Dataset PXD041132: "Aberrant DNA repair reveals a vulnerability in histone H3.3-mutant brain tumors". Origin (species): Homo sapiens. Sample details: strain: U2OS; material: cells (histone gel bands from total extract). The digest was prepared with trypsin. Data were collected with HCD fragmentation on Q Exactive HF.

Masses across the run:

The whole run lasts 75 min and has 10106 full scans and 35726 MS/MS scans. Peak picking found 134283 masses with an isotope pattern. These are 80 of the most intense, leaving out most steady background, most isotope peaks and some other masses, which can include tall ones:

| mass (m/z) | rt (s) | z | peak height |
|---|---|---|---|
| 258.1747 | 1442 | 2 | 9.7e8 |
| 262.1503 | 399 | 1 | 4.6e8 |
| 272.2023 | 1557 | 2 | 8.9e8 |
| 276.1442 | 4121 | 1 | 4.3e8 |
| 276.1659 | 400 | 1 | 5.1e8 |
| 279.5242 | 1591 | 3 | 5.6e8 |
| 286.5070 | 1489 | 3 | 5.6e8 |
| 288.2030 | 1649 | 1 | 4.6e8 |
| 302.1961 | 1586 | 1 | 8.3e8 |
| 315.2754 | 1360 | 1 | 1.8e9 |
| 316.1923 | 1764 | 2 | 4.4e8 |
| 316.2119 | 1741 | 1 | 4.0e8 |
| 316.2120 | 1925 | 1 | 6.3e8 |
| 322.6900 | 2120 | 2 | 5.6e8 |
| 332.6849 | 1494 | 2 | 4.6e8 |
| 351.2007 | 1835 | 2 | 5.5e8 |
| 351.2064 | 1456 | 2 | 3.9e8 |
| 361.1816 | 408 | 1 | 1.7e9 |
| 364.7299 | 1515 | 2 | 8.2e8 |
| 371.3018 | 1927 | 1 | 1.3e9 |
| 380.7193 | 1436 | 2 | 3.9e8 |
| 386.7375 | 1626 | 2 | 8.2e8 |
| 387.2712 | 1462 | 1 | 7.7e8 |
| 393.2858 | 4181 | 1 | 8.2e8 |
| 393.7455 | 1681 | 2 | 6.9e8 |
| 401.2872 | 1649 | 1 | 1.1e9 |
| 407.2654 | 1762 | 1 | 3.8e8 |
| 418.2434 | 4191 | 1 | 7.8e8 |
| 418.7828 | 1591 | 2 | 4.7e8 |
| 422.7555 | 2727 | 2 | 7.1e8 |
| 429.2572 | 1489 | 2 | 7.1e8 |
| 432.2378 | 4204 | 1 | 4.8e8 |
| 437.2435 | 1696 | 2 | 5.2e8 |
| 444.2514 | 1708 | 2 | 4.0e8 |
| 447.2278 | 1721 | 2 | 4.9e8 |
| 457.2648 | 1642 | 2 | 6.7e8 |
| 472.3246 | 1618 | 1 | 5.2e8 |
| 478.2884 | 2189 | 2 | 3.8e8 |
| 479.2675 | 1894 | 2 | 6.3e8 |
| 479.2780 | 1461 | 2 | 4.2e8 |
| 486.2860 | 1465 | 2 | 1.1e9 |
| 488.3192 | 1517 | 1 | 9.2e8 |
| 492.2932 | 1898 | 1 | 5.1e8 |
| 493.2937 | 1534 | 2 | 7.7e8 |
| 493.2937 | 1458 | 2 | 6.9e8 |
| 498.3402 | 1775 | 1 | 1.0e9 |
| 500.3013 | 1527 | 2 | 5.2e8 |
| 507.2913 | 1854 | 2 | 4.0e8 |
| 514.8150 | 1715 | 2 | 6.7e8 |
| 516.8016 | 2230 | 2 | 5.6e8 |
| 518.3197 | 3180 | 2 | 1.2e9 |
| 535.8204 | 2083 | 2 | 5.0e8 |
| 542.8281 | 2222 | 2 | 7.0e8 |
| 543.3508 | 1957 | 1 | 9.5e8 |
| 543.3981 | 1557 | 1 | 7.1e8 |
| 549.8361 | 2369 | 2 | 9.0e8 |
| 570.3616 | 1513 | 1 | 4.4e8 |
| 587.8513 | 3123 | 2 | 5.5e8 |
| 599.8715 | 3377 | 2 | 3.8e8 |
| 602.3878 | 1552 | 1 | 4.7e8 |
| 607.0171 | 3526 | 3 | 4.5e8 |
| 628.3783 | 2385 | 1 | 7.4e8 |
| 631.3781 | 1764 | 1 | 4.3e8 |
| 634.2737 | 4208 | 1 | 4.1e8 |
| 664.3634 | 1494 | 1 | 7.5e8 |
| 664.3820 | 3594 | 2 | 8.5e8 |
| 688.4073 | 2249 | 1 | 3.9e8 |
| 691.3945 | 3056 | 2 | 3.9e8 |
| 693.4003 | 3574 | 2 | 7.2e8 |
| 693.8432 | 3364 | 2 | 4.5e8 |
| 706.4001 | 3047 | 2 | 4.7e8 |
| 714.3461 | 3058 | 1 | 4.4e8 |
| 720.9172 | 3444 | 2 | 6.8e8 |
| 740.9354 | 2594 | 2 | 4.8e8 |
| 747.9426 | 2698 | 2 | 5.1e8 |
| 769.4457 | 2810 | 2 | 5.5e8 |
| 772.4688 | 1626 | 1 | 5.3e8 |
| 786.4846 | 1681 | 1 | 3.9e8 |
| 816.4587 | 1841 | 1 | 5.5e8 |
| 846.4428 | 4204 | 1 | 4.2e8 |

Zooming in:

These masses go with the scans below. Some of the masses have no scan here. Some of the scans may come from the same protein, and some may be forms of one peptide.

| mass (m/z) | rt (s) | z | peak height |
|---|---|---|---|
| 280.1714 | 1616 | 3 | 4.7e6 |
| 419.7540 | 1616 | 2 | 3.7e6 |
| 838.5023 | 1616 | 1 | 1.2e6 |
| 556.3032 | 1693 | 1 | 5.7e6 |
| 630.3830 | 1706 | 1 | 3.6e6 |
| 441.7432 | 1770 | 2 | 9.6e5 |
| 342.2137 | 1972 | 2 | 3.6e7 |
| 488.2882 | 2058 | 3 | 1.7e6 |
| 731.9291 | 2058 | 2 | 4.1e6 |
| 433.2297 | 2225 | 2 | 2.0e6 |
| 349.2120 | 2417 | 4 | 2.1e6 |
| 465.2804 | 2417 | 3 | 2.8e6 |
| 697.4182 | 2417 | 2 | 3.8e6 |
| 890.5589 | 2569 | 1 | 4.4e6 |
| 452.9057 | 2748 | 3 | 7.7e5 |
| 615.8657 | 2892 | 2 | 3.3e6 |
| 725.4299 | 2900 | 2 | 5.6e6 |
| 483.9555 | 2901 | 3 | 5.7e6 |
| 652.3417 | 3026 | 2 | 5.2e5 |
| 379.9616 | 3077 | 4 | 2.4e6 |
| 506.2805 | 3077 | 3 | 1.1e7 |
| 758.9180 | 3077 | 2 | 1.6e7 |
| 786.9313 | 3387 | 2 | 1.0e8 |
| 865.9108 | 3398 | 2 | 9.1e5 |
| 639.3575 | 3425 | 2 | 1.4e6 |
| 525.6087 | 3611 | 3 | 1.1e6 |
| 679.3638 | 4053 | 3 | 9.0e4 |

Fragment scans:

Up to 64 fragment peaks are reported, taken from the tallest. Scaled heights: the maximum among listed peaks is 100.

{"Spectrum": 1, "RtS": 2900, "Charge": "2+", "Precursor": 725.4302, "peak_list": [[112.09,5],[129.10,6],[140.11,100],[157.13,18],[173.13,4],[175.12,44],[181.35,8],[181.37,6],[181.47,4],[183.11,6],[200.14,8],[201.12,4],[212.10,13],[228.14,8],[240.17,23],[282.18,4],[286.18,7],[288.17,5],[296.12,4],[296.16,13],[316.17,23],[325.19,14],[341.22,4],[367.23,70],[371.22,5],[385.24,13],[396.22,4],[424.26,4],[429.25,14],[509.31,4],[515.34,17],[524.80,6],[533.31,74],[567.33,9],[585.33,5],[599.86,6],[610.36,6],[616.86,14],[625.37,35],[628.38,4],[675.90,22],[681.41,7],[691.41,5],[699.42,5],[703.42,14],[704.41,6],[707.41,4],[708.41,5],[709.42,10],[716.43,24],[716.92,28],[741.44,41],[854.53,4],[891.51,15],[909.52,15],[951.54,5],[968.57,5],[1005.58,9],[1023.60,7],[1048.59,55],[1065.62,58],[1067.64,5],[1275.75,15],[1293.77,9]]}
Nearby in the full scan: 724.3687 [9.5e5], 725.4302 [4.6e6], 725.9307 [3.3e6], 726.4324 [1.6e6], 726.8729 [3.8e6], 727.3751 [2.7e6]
Fragment ions: y1 at 175.12 | y4 at 515.34 | y6 at 741.44 | y6²⁺ at 371.22 | y7 at 854.53 | y8 at 968.57 | y9 at 1065.62 | y9²⁺ at 533.31 | y10²⁺ at 625.37 | y11²⁺ at 675.90 | b2 at 201.12 | b3 at 385.24 | b6 at 709.42 | b11 at 1275.75 | y8-NH3 at 951.54 | y9-NH3 at 1048.59 | y9-NH3²⁺ at 524.80 | y10-NH3²⁺ at 616.86 | b2-H2O at 183.11 | b3-H2O at 367.23 | b6-H2O at 691.41 | a2 at 173.13 | precursor-H2O²⁺ at 716.43 | precursor-NH3²⁺ at 716.92 | NI-CO internal at 200.14 | PN internal at 212.10 | NI internal at 228.14 | K(+56.03)P internal at 282.18 | TK(+56.03) internal at 286.18 | PNI internal at 325.19 | K(+56.03)PN internal at 396.22 | K(+56.03)PNI internal at 509.31 | PEAIR internal at 567.33 | imm(R-NH3) at 112.09
First choice: VTK(+56.03)PNIPEAIRR, probable, 90%
Protein: Erlin-2 (ERLIN2, O94905)

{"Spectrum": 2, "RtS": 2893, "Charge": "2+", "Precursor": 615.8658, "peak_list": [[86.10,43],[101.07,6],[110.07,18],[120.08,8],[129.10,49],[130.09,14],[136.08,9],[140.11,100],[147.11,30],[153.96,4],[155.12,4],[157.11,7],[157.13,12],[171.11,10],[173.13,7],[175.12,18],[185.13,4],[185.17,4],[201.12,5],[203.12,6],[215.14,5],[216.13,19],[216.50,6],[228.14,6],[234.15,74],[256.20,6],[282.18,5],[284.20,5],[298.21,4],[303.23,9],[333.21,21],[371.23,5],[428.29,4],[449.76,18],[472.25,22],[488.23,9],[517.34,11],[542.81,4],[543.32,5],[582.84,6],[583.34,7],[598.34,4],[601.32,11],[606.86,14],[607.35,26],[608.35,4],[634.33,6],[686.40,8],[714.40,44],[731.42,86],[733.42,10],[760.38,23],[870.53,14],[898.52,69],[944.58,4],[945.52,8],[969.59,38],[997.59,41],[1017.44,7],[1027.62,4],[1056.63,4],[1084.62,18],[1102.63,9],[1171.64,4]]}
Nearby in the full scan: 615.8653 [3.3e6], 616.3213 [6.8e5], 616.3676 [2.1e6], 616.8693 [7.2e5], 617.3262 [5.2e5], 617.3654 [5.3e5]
Fragment ions: y1 at 147.11 | y2 at 234.15 | y3 at 333.21 | y4 at 517.34 | b4 at 488.23 | b5 at 601.32 | b6 at 714.40 | b7 at 898.52 | b7²⁺ at 449.76 | b8 at 997.59 | b9 at 1084.62 | b9²⁺ at 542.81 | y1-H2O at 129.10 | y1-NH3 at 130.09 | y2-H2O at 216.13 | a6 at 686.40 | a7 at 870.53 | a8 at 969.59 | a9 at 1056.63 | precursor-H2O²⁺ at 606.86 | precursor-NH3²⁺ at 607.35 | K(+56.03)V-CO internal at 256.20 | K(+56.03)V internal at 284.20 | LK(+56.03) internal at 298.21 | K(+56.03)VS internal at 371.23 | imm(L/I) at 86.10 | b9²⁺ M+1 at 543.32
First choice: RAMELLK(+56.03)VSK, probable, 90%
Protein: Large ribosomal subunit protein eL36 (RPL36, Q9Y3U8)

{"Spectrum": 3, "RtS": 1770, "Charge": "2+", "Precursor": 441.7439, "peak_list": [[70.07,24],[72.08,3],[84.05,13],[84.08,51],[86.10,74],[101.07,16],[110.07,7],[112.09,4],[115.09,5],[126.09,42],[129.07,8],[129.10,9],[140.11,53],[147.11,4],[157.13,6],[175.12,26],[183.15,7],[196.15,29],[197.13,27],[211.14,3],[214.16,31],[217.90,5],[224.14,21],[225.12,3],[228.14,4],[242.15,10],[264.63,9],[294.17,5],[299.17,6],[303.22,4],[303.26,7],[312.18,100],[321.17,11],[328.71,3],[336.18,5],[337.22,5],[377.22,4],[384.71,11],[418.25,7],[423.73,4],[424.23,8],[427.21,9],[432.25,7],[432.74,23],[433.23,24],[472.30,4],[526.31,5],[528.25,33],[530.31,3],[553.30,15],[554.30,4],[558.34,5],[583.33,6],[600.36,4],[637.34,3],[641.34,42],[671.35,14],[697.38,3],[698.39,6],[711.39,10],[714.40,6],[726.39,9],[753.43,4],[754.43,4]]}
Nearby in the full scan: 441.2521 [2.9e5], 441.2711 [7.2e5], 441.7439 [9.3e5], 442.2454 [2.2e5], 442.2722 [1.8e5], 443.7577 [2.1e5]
Fragment ions: y1 at 175.12 | y2 at 312.18 | y3 at 427.21 | y4 at 528.25 | y4²⁺ at 264.63 | y5 at 641.34 | y5²⁺ at 321.17 | b2 at 242.15 | y2-H2O at 294.17 | b2-H2O at 224.14 | b2-NH3 at 225.12 | b3-H2O at 337.22 | b5-H2O at 553.30 | a1 at 101.07 | a2 at 214.16 | precursor-H2O²⁺ at 432.74 | precursor-NH3²⁺ at 433.23 | imm(Q-NH3) at 84.05 | imm(L/I) at 86.10 | imm(H) at 110.07 | imm(R-NH3) at 112.09
First choice: QIITDHR, secure, 99%
Protein: Translation initiation factor eIF2B subunit beta (EIF2B2, P49770)

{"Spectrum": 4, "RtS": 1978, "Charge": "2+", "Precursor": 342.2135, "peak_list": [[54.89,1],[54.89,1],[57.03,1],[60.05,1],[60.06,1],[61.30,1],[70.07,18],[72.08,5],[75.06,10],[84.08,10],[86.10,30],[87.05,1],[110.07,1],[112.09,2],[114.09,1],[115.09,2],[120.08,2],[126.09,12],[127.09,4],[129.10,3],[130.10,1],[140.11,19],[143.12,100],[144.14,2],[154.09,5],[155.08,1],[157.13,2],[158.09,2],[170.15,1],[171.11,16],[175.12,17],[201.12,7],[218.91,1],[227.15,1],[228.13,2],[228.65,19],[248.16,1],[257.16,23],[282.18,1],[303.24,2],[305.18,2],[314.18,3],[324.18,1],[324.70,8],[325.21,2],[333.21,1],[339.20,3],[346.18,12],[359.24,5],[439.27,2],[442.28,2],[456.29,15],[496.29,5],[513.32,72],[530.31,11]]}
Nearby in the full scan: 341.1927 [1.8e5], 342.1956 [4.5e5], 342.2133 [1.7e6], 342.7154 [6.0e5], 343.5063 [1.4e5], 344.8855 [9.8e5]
Fragment ions: no assignments
First choice: not identified

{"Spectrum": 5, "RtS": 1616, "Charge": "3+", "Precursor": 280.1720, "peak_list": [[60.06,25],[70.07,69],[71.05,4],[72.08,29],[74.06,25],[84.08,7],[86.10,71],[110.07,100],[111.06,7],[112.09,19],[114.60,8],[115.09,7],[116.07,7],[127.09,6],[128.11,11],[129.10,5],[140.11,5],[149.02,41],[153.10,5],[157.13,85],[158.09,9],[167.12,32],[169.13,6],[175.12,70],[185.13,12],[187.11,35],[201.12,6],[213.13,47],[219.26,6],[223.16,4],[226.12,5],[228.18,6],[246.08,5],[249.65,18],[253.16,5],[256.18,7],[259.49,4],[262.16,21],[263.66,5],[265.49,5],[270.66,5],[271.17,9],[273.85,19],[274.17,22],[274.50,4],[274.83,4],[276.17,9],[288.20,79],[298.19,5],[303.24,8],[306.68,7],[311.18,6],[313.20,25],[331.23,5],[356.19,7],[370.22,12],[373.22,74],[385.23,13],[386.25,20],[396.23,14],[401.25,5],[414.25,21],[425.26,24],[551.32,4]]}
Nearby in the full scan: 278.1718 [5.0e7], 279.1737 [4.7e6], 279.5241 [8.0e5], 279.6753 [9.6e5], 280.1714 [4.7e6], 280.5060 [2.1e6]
Fragment ions: y1 at 175.12 | y2 at 288.20 | y3 at 425.26 | y3²⁺ at 213.13 | y4²⁺ at 263.66 | b2 at 256.18 | b3 at 313.20 | b4 at 414.25 | y1-NH3 at 158.09 | y2-NH3 at 271.17 | b4-H2O at 396.23 | a2 at 228.18 | a4 at 386.25 | precursor-H2O³⁺ at 274.17 | precursor-NH3³⁺ at 274.50 | imm(V) at 72.08 | imm(T) at 74.06 | imm(L/I) at 86.10 | imm(H) at 110.07 | imm(R-NH3) at 112.09 | precursor-NH3³⁺ M+1 at 274.83
First choice: RVGTHIR, secure, 99%
Protein: Large ribosomal subunit protein eL36 (RPL36, Q9Y3U8)

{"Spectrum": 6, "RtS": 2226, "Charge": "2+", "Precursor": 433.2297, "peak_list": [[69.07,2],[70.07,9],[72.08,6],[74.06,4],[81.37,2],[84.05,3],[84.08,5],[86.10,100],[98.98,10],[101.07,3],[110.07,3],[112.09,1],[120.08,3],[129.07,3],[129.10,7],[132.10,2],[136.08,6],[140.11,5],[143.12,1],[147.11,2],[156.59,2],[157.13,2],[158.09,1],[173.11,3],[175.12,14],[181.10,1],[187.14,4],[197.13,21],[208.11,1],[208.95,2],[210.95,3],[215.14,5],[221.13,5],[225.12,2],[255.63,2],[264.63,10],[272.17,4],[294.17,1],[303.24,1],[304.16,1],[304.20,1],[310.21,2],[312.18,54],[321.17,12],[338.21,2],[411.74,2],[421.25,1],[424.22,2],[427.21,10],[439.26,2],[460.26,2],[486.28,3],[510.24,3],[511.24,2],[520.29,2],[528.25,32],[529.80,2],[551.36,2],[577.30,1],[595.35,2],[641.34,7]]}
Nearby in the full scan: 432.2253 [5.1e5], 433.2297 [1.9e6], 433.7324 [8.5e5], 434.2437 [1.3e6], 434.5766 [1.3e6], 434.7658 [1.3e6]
Against scan 3, the neutral mass is about 17.03 Da lighter. Shared peaks include scan 3's y1, y2, y3, y4, y4²⁺, y5 and y5²⁺. Moved by the same mass: scan 3's b2 to 225.12.
Fragment ions: y1 at 175.12 | y2 at 312.18 | y3 at 427.21 | y4 at 528.25 | y4²⁺ at 264.63 | y5 at 641.34 | y5²⁺ at 321.17 | b2 at 225.12 | b3 at 338.21 | b4 at 439.26 | y1-NH3 at 158.09 | y2-H2O at 294.17 | y4-H2O at 510.24 | y4-H2O²⁺ at 255.63 | b4-H2O at 421.25 | a1 at 84.05 | a2 at 197.13 | a3 at 310.21 | precursor-H2O²⁺ at 424.22 | IT-CO internal at 187.14 | IT internal at 215.14 | imm(T) at 74.06 | imm(L/I) at 86.10 | imm(Q) at 101.07 | imm(H) at 110.07 | imm(R-NH3) at 112.09
First choice: (-17.03)-QIITDHR, secure, 99%
Protein: Translation initiation factor eIF2B subunit beta (EIF2B2, P49770)

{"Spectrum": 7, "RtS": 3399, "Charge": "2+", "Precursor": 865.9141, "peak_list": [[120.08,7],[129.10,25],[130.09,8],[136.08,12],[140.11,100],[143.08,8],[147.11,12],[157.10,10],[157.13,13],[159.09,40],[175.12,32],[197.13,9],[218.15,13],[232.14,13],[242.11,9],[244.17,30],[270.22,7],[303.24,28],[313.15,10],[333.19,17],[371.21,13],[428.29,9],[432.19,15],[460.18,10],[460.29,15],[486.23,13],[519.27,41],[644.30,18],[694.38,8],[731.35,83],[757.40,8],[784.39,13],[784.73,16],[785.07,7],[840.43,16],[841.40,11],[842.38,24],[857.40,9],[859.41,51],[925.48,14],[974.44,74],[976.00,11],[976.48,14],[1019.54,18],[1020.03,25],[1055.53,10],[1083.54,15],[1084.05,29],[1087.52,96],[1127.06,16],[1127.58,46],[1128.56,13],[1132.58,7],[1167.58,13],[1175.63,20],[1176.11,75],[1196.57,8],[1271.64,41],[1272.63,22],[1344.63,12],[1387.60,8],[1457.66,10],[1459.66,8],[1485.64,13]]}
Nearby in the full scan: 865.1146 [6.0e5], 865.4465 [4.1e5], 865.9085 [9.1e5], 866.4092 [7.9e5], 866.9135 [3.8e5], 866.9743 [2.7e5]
Fragment ions: y1 at 175.12 | y2 at 232.14 | y3 at 333.19 | y4 at 519.27 | y6 at 731.35 | y7 at 859.41 | y8 at 974.44 | y9 at 1087.52 | y10 at 1271.64 | b4 at 460.18 | b5 at 644.30 | b6 at 757.40 | y7-H2O at 841.40 | y7-NH3 at 842.38 | a4 at 432.19 | precursor-NH3²⁺ at 857.40 | WK(+56.03) internal at 371.21 | DWK(+56.03) internal at 486.23 | imm(W) at 159.09
First choice: ASDWK(+56.03)LDQPDWTGR, probable, 90%
Protein: Adaptin ear-binding coat-associated protein 1 (NECAP1, Q8NC96)

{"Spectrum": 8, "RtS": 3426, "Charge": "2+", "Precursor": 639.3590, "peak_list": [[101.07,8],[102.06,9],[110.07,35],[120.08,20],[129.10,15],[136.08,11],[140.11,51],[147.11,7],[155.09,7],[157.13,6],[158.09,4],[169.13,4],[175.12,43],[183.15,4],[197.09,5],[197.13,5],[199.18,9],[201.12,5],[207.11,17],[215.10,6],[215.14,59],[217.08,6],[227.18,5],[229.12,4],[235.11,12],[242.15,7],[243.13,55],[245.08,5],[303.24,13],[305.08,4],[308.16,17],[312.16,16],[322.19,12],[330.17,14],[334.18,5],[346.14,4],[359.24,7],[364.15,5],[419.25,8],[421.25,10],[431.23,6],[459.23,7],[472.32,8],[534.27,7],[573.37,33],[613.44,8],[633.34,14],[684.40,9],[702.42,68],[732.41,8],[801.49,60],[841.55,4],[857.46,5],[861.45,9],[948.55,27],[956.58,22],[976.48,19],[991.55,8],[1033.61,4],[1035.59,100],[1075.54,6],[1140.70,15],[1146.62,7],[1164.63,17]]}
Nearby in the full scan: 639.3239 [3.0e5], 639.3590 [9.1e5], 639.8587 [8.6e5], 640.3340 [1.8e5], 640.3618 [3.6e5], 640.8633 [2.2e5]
Fragment ions: y1 at 175.12 | y2 at 359.24 | y3 at 472.32 | y4 at 573.37 | y5 at 702.42 | y6 at 801.49 | y7 at 948.55 | y8 at 1035.59 | y9 at 1164.63 | b2 at 243.13 | b3 at 330.17 | y1-NH3 at 158.09 | y5-H2O at 684.40 | y9-H2O at 1146.62 | b3-H2O at 312.16 | b4-H2O at 459.23 | a2 at 215.14 | VE-CO internal at 201.12 | SF-CO internal at 207.11 | ES internal at 217.08 | VE internal at 229.12 | SF internal at 235.11 | SFV internal at 334.18 | ESF-H2O internal at 346.14 | ESF internal at 364.15 | imm(E) at 102.06 | imm(F) at 120.08
First choice: IESFVETLK(+56.03)R, probable, 90%
Protein: Translation initiation factor eIF2B subunit beta (EIF2B2, P49770)

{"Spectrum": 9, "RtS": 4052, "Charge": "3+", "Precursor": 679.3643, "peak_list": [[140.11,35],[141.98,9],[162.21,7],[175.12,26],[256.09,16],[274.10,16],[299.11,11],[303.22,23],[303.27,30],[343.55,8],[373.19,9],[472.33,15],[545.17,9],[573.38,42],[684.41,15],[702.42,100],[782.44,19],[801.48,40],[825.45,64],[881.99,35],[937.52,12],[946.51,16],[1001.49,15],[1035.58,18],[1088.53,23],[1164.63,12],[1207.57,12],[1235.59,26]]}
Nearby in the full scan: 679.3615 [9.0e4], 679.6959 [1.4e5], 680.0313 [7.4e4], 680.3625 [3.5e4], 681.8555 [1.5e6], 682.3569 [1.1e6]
Relative to scan 8, the neutral mass is about 758.37 Da heavier. Shared peaks include scan 8's y1, y3, y4, y5, y6, y8 and y9. Moved by the same mass: scan 8's b2 to 1001.49 (b9 here), b3 to 1088.53 (b10 here).
Fragment ions: y1 at 175.12 | y3 at 472.33 | y4 at 573.38 | y5 at 702.42 | y6 at 801.48 | y8 at 1035.58 | y9 at 1164.63 | y13²⁺ at 825.45 | y14²⁺ at 881.99 | y15²⁺ at 946.51 | b3 at 274.10 | b9 at 1001.49 | b10 at 1088.53 | b11 at 1235.59 | y5-H2O at 684.41 | y15-H2O²⁺ at 937.52 | b3-H2O at 256.09
First choice: GSELSERIESFVETLK(+56.03)R, probable, 90%
Protein: Translation initiation factor eIF2B subunit beta (EIF2B2, P49770)

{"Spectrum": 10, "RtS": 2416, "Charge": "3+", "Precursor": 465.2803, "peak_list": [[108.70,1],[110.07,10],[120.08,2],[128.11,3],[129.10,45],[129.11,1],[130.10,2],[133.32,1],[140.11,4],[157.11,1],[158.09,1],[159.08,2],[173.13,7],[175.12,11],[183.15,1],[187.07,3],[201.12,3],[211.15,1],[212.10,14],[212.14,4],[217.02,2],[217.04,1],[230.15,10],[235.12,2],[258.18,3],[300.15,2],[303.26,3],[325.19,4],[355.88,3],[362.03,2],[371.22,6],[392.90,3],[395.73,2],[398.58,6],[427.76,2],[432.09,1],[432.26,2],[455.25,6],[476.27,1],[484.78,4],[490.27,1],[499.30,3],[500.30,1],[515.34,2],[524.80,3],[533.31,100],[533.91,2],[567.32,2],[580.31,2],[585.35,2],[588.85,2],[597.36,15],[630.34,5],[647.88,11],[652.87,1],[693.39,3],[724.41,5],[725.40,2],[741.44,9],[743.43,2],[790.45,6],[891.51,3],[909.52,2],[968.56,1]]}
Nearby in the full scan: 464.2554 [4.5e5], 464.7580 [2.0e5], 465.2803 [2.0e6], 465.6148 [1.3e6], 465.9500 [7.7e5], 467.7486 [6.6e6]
Against scan 1, the neutral mass is about 56.03 Da lighter. Recurring here: scan 1's b2, y1, y4, y6, y6²⁺, y8 and y9²⁺. Shifted by that mass, divided by the ion's charge: scan 1's y10²⁺ to 597.36, y11²⁺ to 647.88.
Fragment ions: y1 at 175.12 | y4 at 515.34 | y4²⁺ at 258.18 | y6 at 741.44 | y6²⁺ at 371.22 | y7²⁺ at 427.76 | y8 at 968.56 | y8²⁺ at 484.78 | y9²⁺ at 533.31 | y9³⁺ at 355.88 | y10²⁺ at 597.36 | y10³⁺ at 398.58 | y11²⁺ at 647.88 | y11³⁺ at 432.26 | b2 at 201.12 | y1-H2O at 157.11 | y1-NH3 at 158.09 | y6-NH3 at 724.41 | y8-NH3²⁺ at 476.27 | y9-NH3²⁺ at 524.80 | y10-NH3²⁺ at 588.85 | a2 at 173.13 | IP-CO internal at 183.15 | IP internal at 211.15 | PN internal at 212.10 | TK-H2O internal at 212.14 | TK internal at 230.15 | PNI internal at 325.19 | PEAIR internal at 567.32 | imm(R) at 129.11
First choice: VTKPNIPEAIRR, secure, 99%
Protein: Erlin-2 (ERLIN2, O94905)
Likely also present: DALMQPVR (2+, m/z 465.25): b2 at 187.07 | b3 at 300.15 | y4 at 499.30 | y5 at 630.34 | y6 at 743.43

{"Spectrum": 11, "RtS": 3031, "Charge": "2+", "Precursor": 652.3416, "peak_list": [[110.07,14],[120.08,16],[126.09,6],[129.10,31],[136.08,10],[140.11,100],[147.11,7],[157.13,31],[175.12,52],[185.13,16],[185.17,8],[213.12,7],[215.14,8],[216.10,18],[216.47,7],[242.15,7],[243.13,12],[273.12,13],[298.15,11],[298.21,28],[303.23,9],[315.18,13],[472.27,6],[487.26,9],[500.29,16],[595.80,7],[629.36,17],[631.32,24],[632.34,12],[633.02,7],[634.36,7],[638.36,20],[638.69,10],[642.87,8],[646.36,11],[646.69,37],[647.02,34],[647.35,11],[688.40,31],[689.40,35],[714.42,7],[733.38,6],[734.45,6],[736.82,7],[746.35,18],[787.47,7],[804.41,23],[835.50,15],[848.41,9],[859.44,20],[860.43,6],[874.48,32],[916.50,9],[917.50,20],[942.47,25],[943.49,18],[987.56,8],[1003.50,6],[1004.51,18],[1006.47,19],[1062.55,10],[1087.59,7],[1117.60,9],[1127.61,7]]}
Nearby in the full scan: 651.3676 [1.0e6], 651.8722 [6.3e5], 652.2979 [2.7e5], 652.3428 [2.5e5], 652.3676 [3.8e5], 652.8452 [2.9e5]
Fragment ions: y1 at 175.12 | y4 at 500.29 | y5 at 631.32 | y6 at 746.35 | y7 at 859.44 | y8 at 1006.47 | y9²⁺ at 595.80 | b2 at 298.21 | b6 at 804.41 | y8-CH4SO at 942.47
First choice: IK(+56.03)M(+15.99)IDMPVER, probable, 90%
Protein: RNA-binding protein with serine-rich domain 1 (RNPS1, Q15287)

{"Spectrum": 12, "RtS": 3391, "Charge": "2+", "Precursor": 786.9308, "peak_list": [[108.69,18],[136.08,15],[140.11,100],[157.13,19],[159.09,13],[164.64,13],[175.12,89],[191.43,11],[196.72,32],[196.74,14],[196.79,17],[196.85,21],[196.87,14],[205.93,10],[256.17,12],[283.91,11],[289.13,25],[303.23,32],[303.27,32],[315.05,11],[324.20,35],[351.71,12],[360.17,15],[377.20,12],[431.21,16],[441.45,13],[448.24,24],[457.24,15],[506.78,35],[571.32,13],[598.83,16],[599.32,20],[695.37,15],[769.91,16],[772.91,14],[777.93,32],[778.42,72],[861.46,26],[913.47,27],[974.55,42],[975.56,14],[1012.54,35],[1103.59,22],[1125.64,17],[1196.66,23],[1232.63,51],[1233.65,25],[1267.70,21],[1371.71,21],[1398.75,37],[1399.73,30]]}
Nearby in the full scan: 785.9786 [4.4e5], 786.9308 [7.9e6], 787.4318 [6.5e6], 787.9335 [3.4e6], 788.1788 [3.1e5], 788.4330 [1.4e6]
Fragment ions: y1 at 175.12 | y3 at 377.20 | y4 at 448.24 | y8 at 861.46 | y9 at 974.55 | y10 at 1103.59 | y11 at 1232.63 | b4 at 599.32 | b7 at 913.47 | b7²⁺ at 457.24 | b8 at 1012.54 | b8²⁺ at 506.78 | b9 at 1125.64 | b10 at 1196.66 | b10²⁺ at 598.83 | b11 at 1267.70 | b12 at 1398.75 | y2-NH3 at 289.13 | y3-NH3 at 360.17 | y4-NH3 at 431.21 | y12-NH3 at 1371.71 | b2-NH3 at 324.20 | b5-NH3 at 695.37 | a1 at 157.13 | precursor-H2O²⁺ at 777.93 | precursor-NH3²⁺ at 778.42 | LAA internal at 256.17
First choice: K(+56.03)REELSNVLAAMR, favoured, 75%; (+56.03)-KREELSNVLAAMR, outside chance, 15%
The peaks do not settle the modification site.
Protein: Large ribosomal subunit protein eL36 (RPL36, Q9Y3U8)

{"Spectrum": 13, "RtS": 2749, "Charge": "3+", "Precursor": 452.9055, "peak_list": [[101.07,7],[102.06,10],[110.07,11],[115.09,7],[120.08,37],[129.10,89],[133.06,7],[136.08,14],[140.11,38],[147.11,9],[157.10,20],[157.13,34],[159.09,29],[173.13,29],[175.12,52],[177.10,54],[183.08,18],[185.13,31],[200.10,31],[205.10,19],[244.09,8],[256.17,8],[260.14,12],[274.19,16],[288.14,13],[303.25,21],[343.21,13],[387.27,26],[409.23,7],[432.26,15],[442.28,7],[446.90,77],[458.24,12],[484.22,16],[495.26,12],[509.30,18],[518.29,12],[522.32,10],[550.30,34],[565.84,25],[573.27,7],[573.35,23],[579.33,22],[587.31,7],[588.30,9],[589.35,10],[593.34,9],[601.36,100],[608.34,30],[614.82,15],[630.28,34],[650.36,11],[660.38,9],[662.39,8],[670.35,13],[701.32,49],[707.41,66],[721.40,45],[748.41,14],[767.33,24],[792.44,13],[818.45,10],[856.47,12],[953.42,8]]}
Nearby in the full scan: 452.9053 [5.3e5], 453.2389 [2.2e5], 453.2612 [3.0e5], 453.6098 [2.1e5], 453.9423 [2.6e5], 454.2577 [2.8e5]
Fragment ions: y1 at 175.12 | y2 at 274.19 | y3 at 387.27 | y4 at 573.35 | y7 at 856.47 | y9²⁺ at 550.30 | y10²⁺ at 614.82 | b4-NH3 at 484.22 | b7-NH3 at 767.33 | b8-NH3 at 953.42 | a1 at 101.07 | precursor-H2O³⁺ at 446.90 | imm(E) at 102.06 | imm(W) at 159.09
First choice: QESRPGEWLVR, secure, 99%
Protein: Protein HTATIP2 (HTATIP2, Q9BUP3)

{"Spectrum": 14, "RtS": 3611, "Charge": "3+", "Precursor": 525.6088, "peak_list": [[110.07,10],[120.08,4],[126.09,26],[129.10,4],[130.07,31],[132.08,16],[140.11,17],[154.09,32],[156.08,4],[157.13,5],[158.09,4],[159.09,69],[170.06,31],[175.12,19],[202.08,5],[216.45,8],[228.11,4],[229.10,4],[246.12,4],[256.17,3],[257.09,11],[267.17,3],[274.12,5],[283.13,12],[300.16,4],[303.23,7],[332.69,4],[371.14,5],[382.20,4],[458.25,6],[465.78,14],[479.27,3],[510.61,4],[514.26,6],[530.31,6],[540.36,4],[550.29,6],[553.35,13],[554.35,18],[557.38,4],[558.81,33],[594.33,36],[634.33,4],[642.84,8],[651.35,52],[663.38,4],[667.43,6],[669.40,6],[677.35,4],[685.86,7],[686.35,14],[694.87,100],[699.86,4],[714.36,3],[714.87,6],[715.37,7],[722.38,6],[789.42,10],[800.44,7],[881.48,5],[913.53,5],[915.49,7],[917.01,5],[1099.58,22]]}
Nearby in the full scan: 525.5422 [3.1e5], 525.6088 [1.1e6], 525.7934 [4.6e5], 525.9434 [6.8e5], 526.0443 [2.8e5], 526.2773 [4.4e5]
Fragment ions: y1 at 175.12 | y4 at 557.38 | y7²⁺ at 465.78 | y8²⁺ at 530.31 | y9²⁺ at 558.81 | y10²⁺ at 594.33 | y11²⁺ at 651.35 | y12²⁺ at 694.87 | b2 at 274.12 | y1-NH3 at 158.09 | y4-NH3 at 540.36 | y5-NH3 at 669.40 | y6-NH3 at 800.44 | y7-NH3 at 913.53 | y11-NH3²⁺ at 642.84 | y12-H2O²⁺ at 685.86 | y12-NH3²⁺ at 686.35 | b3-NH3 at 371.14 | a2 at 246.12 | SN internal at 202.08 | GEL internal at 300.16 | imm(W) at 159.09
First choice: WSNAGELMELIRR, secure, 99%
Protein: Translation initiation factor eIF2B subunit beta (EIF2B2, P49770)

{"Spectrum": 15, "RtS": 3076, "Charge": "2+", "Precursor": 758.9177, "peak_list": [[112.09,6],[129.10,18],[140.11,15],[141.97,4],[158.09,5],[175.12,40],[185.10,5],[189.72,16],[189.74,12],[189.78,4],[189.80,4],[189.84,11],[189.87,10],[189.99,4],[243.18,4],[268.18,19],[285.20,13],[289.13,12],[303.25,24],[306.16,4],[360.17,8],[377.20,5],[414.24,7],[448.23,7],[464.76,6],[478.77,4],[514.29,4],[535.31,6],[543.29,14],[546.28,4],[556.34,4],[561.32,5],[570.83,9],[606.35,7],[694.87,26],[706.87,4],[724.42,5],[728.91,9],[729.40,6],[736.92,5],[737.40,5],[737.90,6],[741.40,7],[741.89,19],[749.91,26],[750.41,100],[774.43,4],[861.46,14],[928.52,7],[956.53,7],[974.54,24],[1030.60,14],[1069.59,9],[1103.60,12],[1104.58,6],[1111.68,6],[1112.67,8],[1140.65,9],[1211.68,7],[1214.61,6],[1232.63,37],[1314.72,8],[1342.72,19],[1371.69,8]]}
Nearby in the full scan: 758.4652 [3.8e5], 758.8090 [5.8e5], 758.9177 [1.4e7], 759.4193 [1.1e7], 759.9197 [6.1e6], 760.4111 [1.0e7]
Fragment ions: y1 at 175.12 | y2 at 306.16 | y3 at 377.20 | y4 at 448.23 | y5 at 561.32 | y7 at 774.43 | y8 at 861.46 | y9 at 974.54 | y10 at 1103.60 | y11 at 1232.63 | y12²⁺ at 694.87 | b2 at 285.20 | b3 at 414.24 | b4 at 543.29 | b8 at 956.53 | b8²⁺ at 478.77 | b9 at 1069.59 | b9²⁺ at 535.31 | b10 at 1140.65 | b10²⁺ at 570.83 | b11 at 1211.68 | b11²⁺ at 606.35 | b12 at 1342.72 | y1-NH3 at 158.09 | y2-NH3 at 289.13 | y3-NH3 at 360.17 | y11-H2O at 1214.61 | y12-NH3 at 1371.69 | b2-NH3 at 268.18 | a8 at 928.52 | a12 at 1314.72 | precursor-H2O²⁺ at 749.91 | precursor-NH3²⁺ at 750.41 | imm(R-NH3) at 112.09
First choice: KREELSNVLAAMR, secure, 99%
Protein: Large ribosomal subunit protein eL36 (RPL36, Q9Y3U8)

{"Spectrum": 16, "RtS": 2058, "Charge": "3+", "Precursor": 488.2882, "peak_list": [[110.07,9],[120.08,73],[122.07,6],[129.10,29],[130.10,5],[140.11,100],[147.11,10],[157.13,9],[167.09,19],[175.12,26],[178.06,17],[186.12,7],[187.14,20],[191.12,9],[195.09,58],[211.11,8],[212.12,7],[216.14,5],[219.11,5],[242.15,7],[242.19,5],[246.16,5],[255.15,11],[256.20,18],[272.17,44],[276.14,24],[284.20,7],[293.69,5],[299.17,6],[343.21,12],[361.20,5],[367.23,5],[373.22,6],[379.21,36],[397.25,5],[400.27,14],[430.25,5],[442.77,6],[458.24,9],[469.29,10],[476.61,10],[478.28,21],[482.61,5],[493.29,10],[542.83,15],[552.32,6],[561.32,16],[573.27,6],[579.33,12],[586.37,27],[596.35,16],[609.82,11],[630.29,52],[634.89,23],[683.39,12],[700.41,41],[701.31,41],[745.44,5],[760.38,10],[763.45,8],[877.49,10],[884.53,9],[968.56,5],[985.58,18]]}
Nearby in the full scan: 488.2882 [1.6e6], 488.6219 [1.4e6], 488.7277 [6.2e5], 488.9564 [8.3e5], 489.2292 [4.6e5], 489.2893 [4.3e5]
Fragment ions: y1 at 175.12 | y2 at 272.17 | y3 at 400.27 | y5 at 586.37 | y5²⁺ at 293.69 | y6 at 700.41 | y7 at 884.53 | y7²⁺ at 442.77 | y8 at 985.58 | y8²⁺ at 493.29 | y9²⁺ at 542.83 | y10²⁺ at 634.89 | b2 at 195.09 | b3 at 379.21 | b4 at 478.28 | b5 at 579.33 | b6 at 763.45 | b7 at 877.49 | y2-NH3 at 255.15 | y4-H2O at 469.29 | y6-NH3 at 683.39 | b3-H2O at 361.20 | b5-H2O at 561.32 | b6-H2O at 745.44 | b6-H2O²⁺ at 373.22 | b7-H2O²⁺ at 430.25 | a2 at 167.09 | precursor-NH3³⁺ at 482.61 | SK internal at 216.14 | K(+56.03)V-CO internal at 256.20 | K(+56.03)V internal at 284.20 | K(+56.03)N internal at 299.17 | imm(H) at 110.07
First choice: GHK(+56.03)VTK(+56.03)NVSKPR, probable, 90%
Protein: Large ribosomal subunit protein eL36 (RPL36, Q9Y3U8)

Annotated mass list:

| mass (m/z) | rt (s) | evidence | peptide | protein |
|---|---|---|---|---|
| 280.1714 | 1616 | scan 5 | RVGTHIR | RPL36 |
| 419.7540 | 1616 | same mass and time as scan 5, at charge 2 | RVGTHIR | RPL36 |
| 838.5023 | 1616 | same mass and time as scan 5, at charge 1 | RVGTHIR | RPL36 |
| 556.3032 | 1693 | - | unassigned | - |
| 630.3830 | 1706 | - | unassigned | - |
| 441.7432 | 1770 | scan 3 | QIITDHR | EIF2B2 |
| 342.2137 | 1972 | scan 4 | unassigned | - |
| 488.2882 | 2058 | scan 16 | GHK(+56.03)VTK(+56.03)NVSKPR | RPL36 |
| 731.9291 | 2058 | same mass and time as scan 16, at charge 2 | GHK(+56.03)VTK(+56.03)NVSKPR | RPL36 |
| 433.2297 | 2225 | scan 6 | (-17.03)-QIITDHR | EIF2B2 |
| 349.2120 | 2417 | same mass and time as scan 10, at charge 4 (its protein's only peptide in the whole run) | VTKPNIPEAIRR | ERLIN2 (rests on one peptide) |
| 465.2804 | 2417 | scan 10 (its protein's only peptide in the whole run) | VTKPNIPEAIRR | ERLIN2 (rests on one peptide) |
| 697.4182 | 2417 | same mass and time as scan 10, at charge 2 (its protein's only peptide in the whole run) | VTKPNIPEAIRR | ERLIN2 (rests on one peptide) |
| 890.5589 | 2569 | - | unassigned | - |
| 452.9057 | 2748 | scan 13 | QESRPGEWLVR | HTATIP2 |
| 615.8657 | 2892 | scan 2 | RAMELLK(+56.03)VSK | RPL36 |
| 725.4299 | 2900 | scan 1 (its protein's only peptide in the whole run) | VTK(+56.03)PNIPEAIRR | ERLIN2 (rests on one peptide) |
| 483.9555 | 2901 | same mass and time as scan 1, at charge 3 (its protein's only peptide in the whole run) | VTK(+56.03)PNIPEAIRR | ERLIN2 (rests on one peptide) |
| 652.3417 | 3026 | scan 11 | IK(+56.03)M(+15.99)IDMPVER | RNPS1 |
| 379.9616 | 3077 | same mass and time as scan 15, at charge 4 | KREELSNVLAAMR | RPL36 |
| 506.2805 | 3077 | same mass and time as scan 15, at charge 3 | KREELSNVLAAMR | RPL36 |
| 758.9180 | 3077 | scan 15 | KREELSNVLAAMR | RPL36 |
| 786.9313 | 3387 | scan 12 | K(+56.03)REELSNVLAAMR (site uncertain) | RPL36 |
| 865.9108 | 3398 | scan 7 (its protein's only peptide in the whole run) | ASDWK(+56.03)LDQPDWTGR | NECAP1 (rests on one peptide) |
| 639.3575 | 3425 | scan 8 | IESFVETLK(+56.03)R | EIF2B2 |
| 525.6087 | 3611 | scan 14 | WSNAGELMELIRR | EIF2B2 |
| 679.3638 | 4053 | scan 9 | GSELSERIESFVETLK(+56.03)R | EIF2B2 |

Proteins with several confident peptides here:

- Scans 2, 5, 12, 15 and 16: 4 peptides of Large ribosomal subunit protein eL36 (RPL36, Q9Y3U8). These scans cover residues 14-25, 56-65, 76-82 and 86-98 of its 105 residues.
- Scans 3, 6, 8, 9 and 14: 4 peptides of Translation initiation factor eIF2B subunit beta (EIF2B2, P49770). These scans cover residues 8-24 and 44-63 of its 351 residues.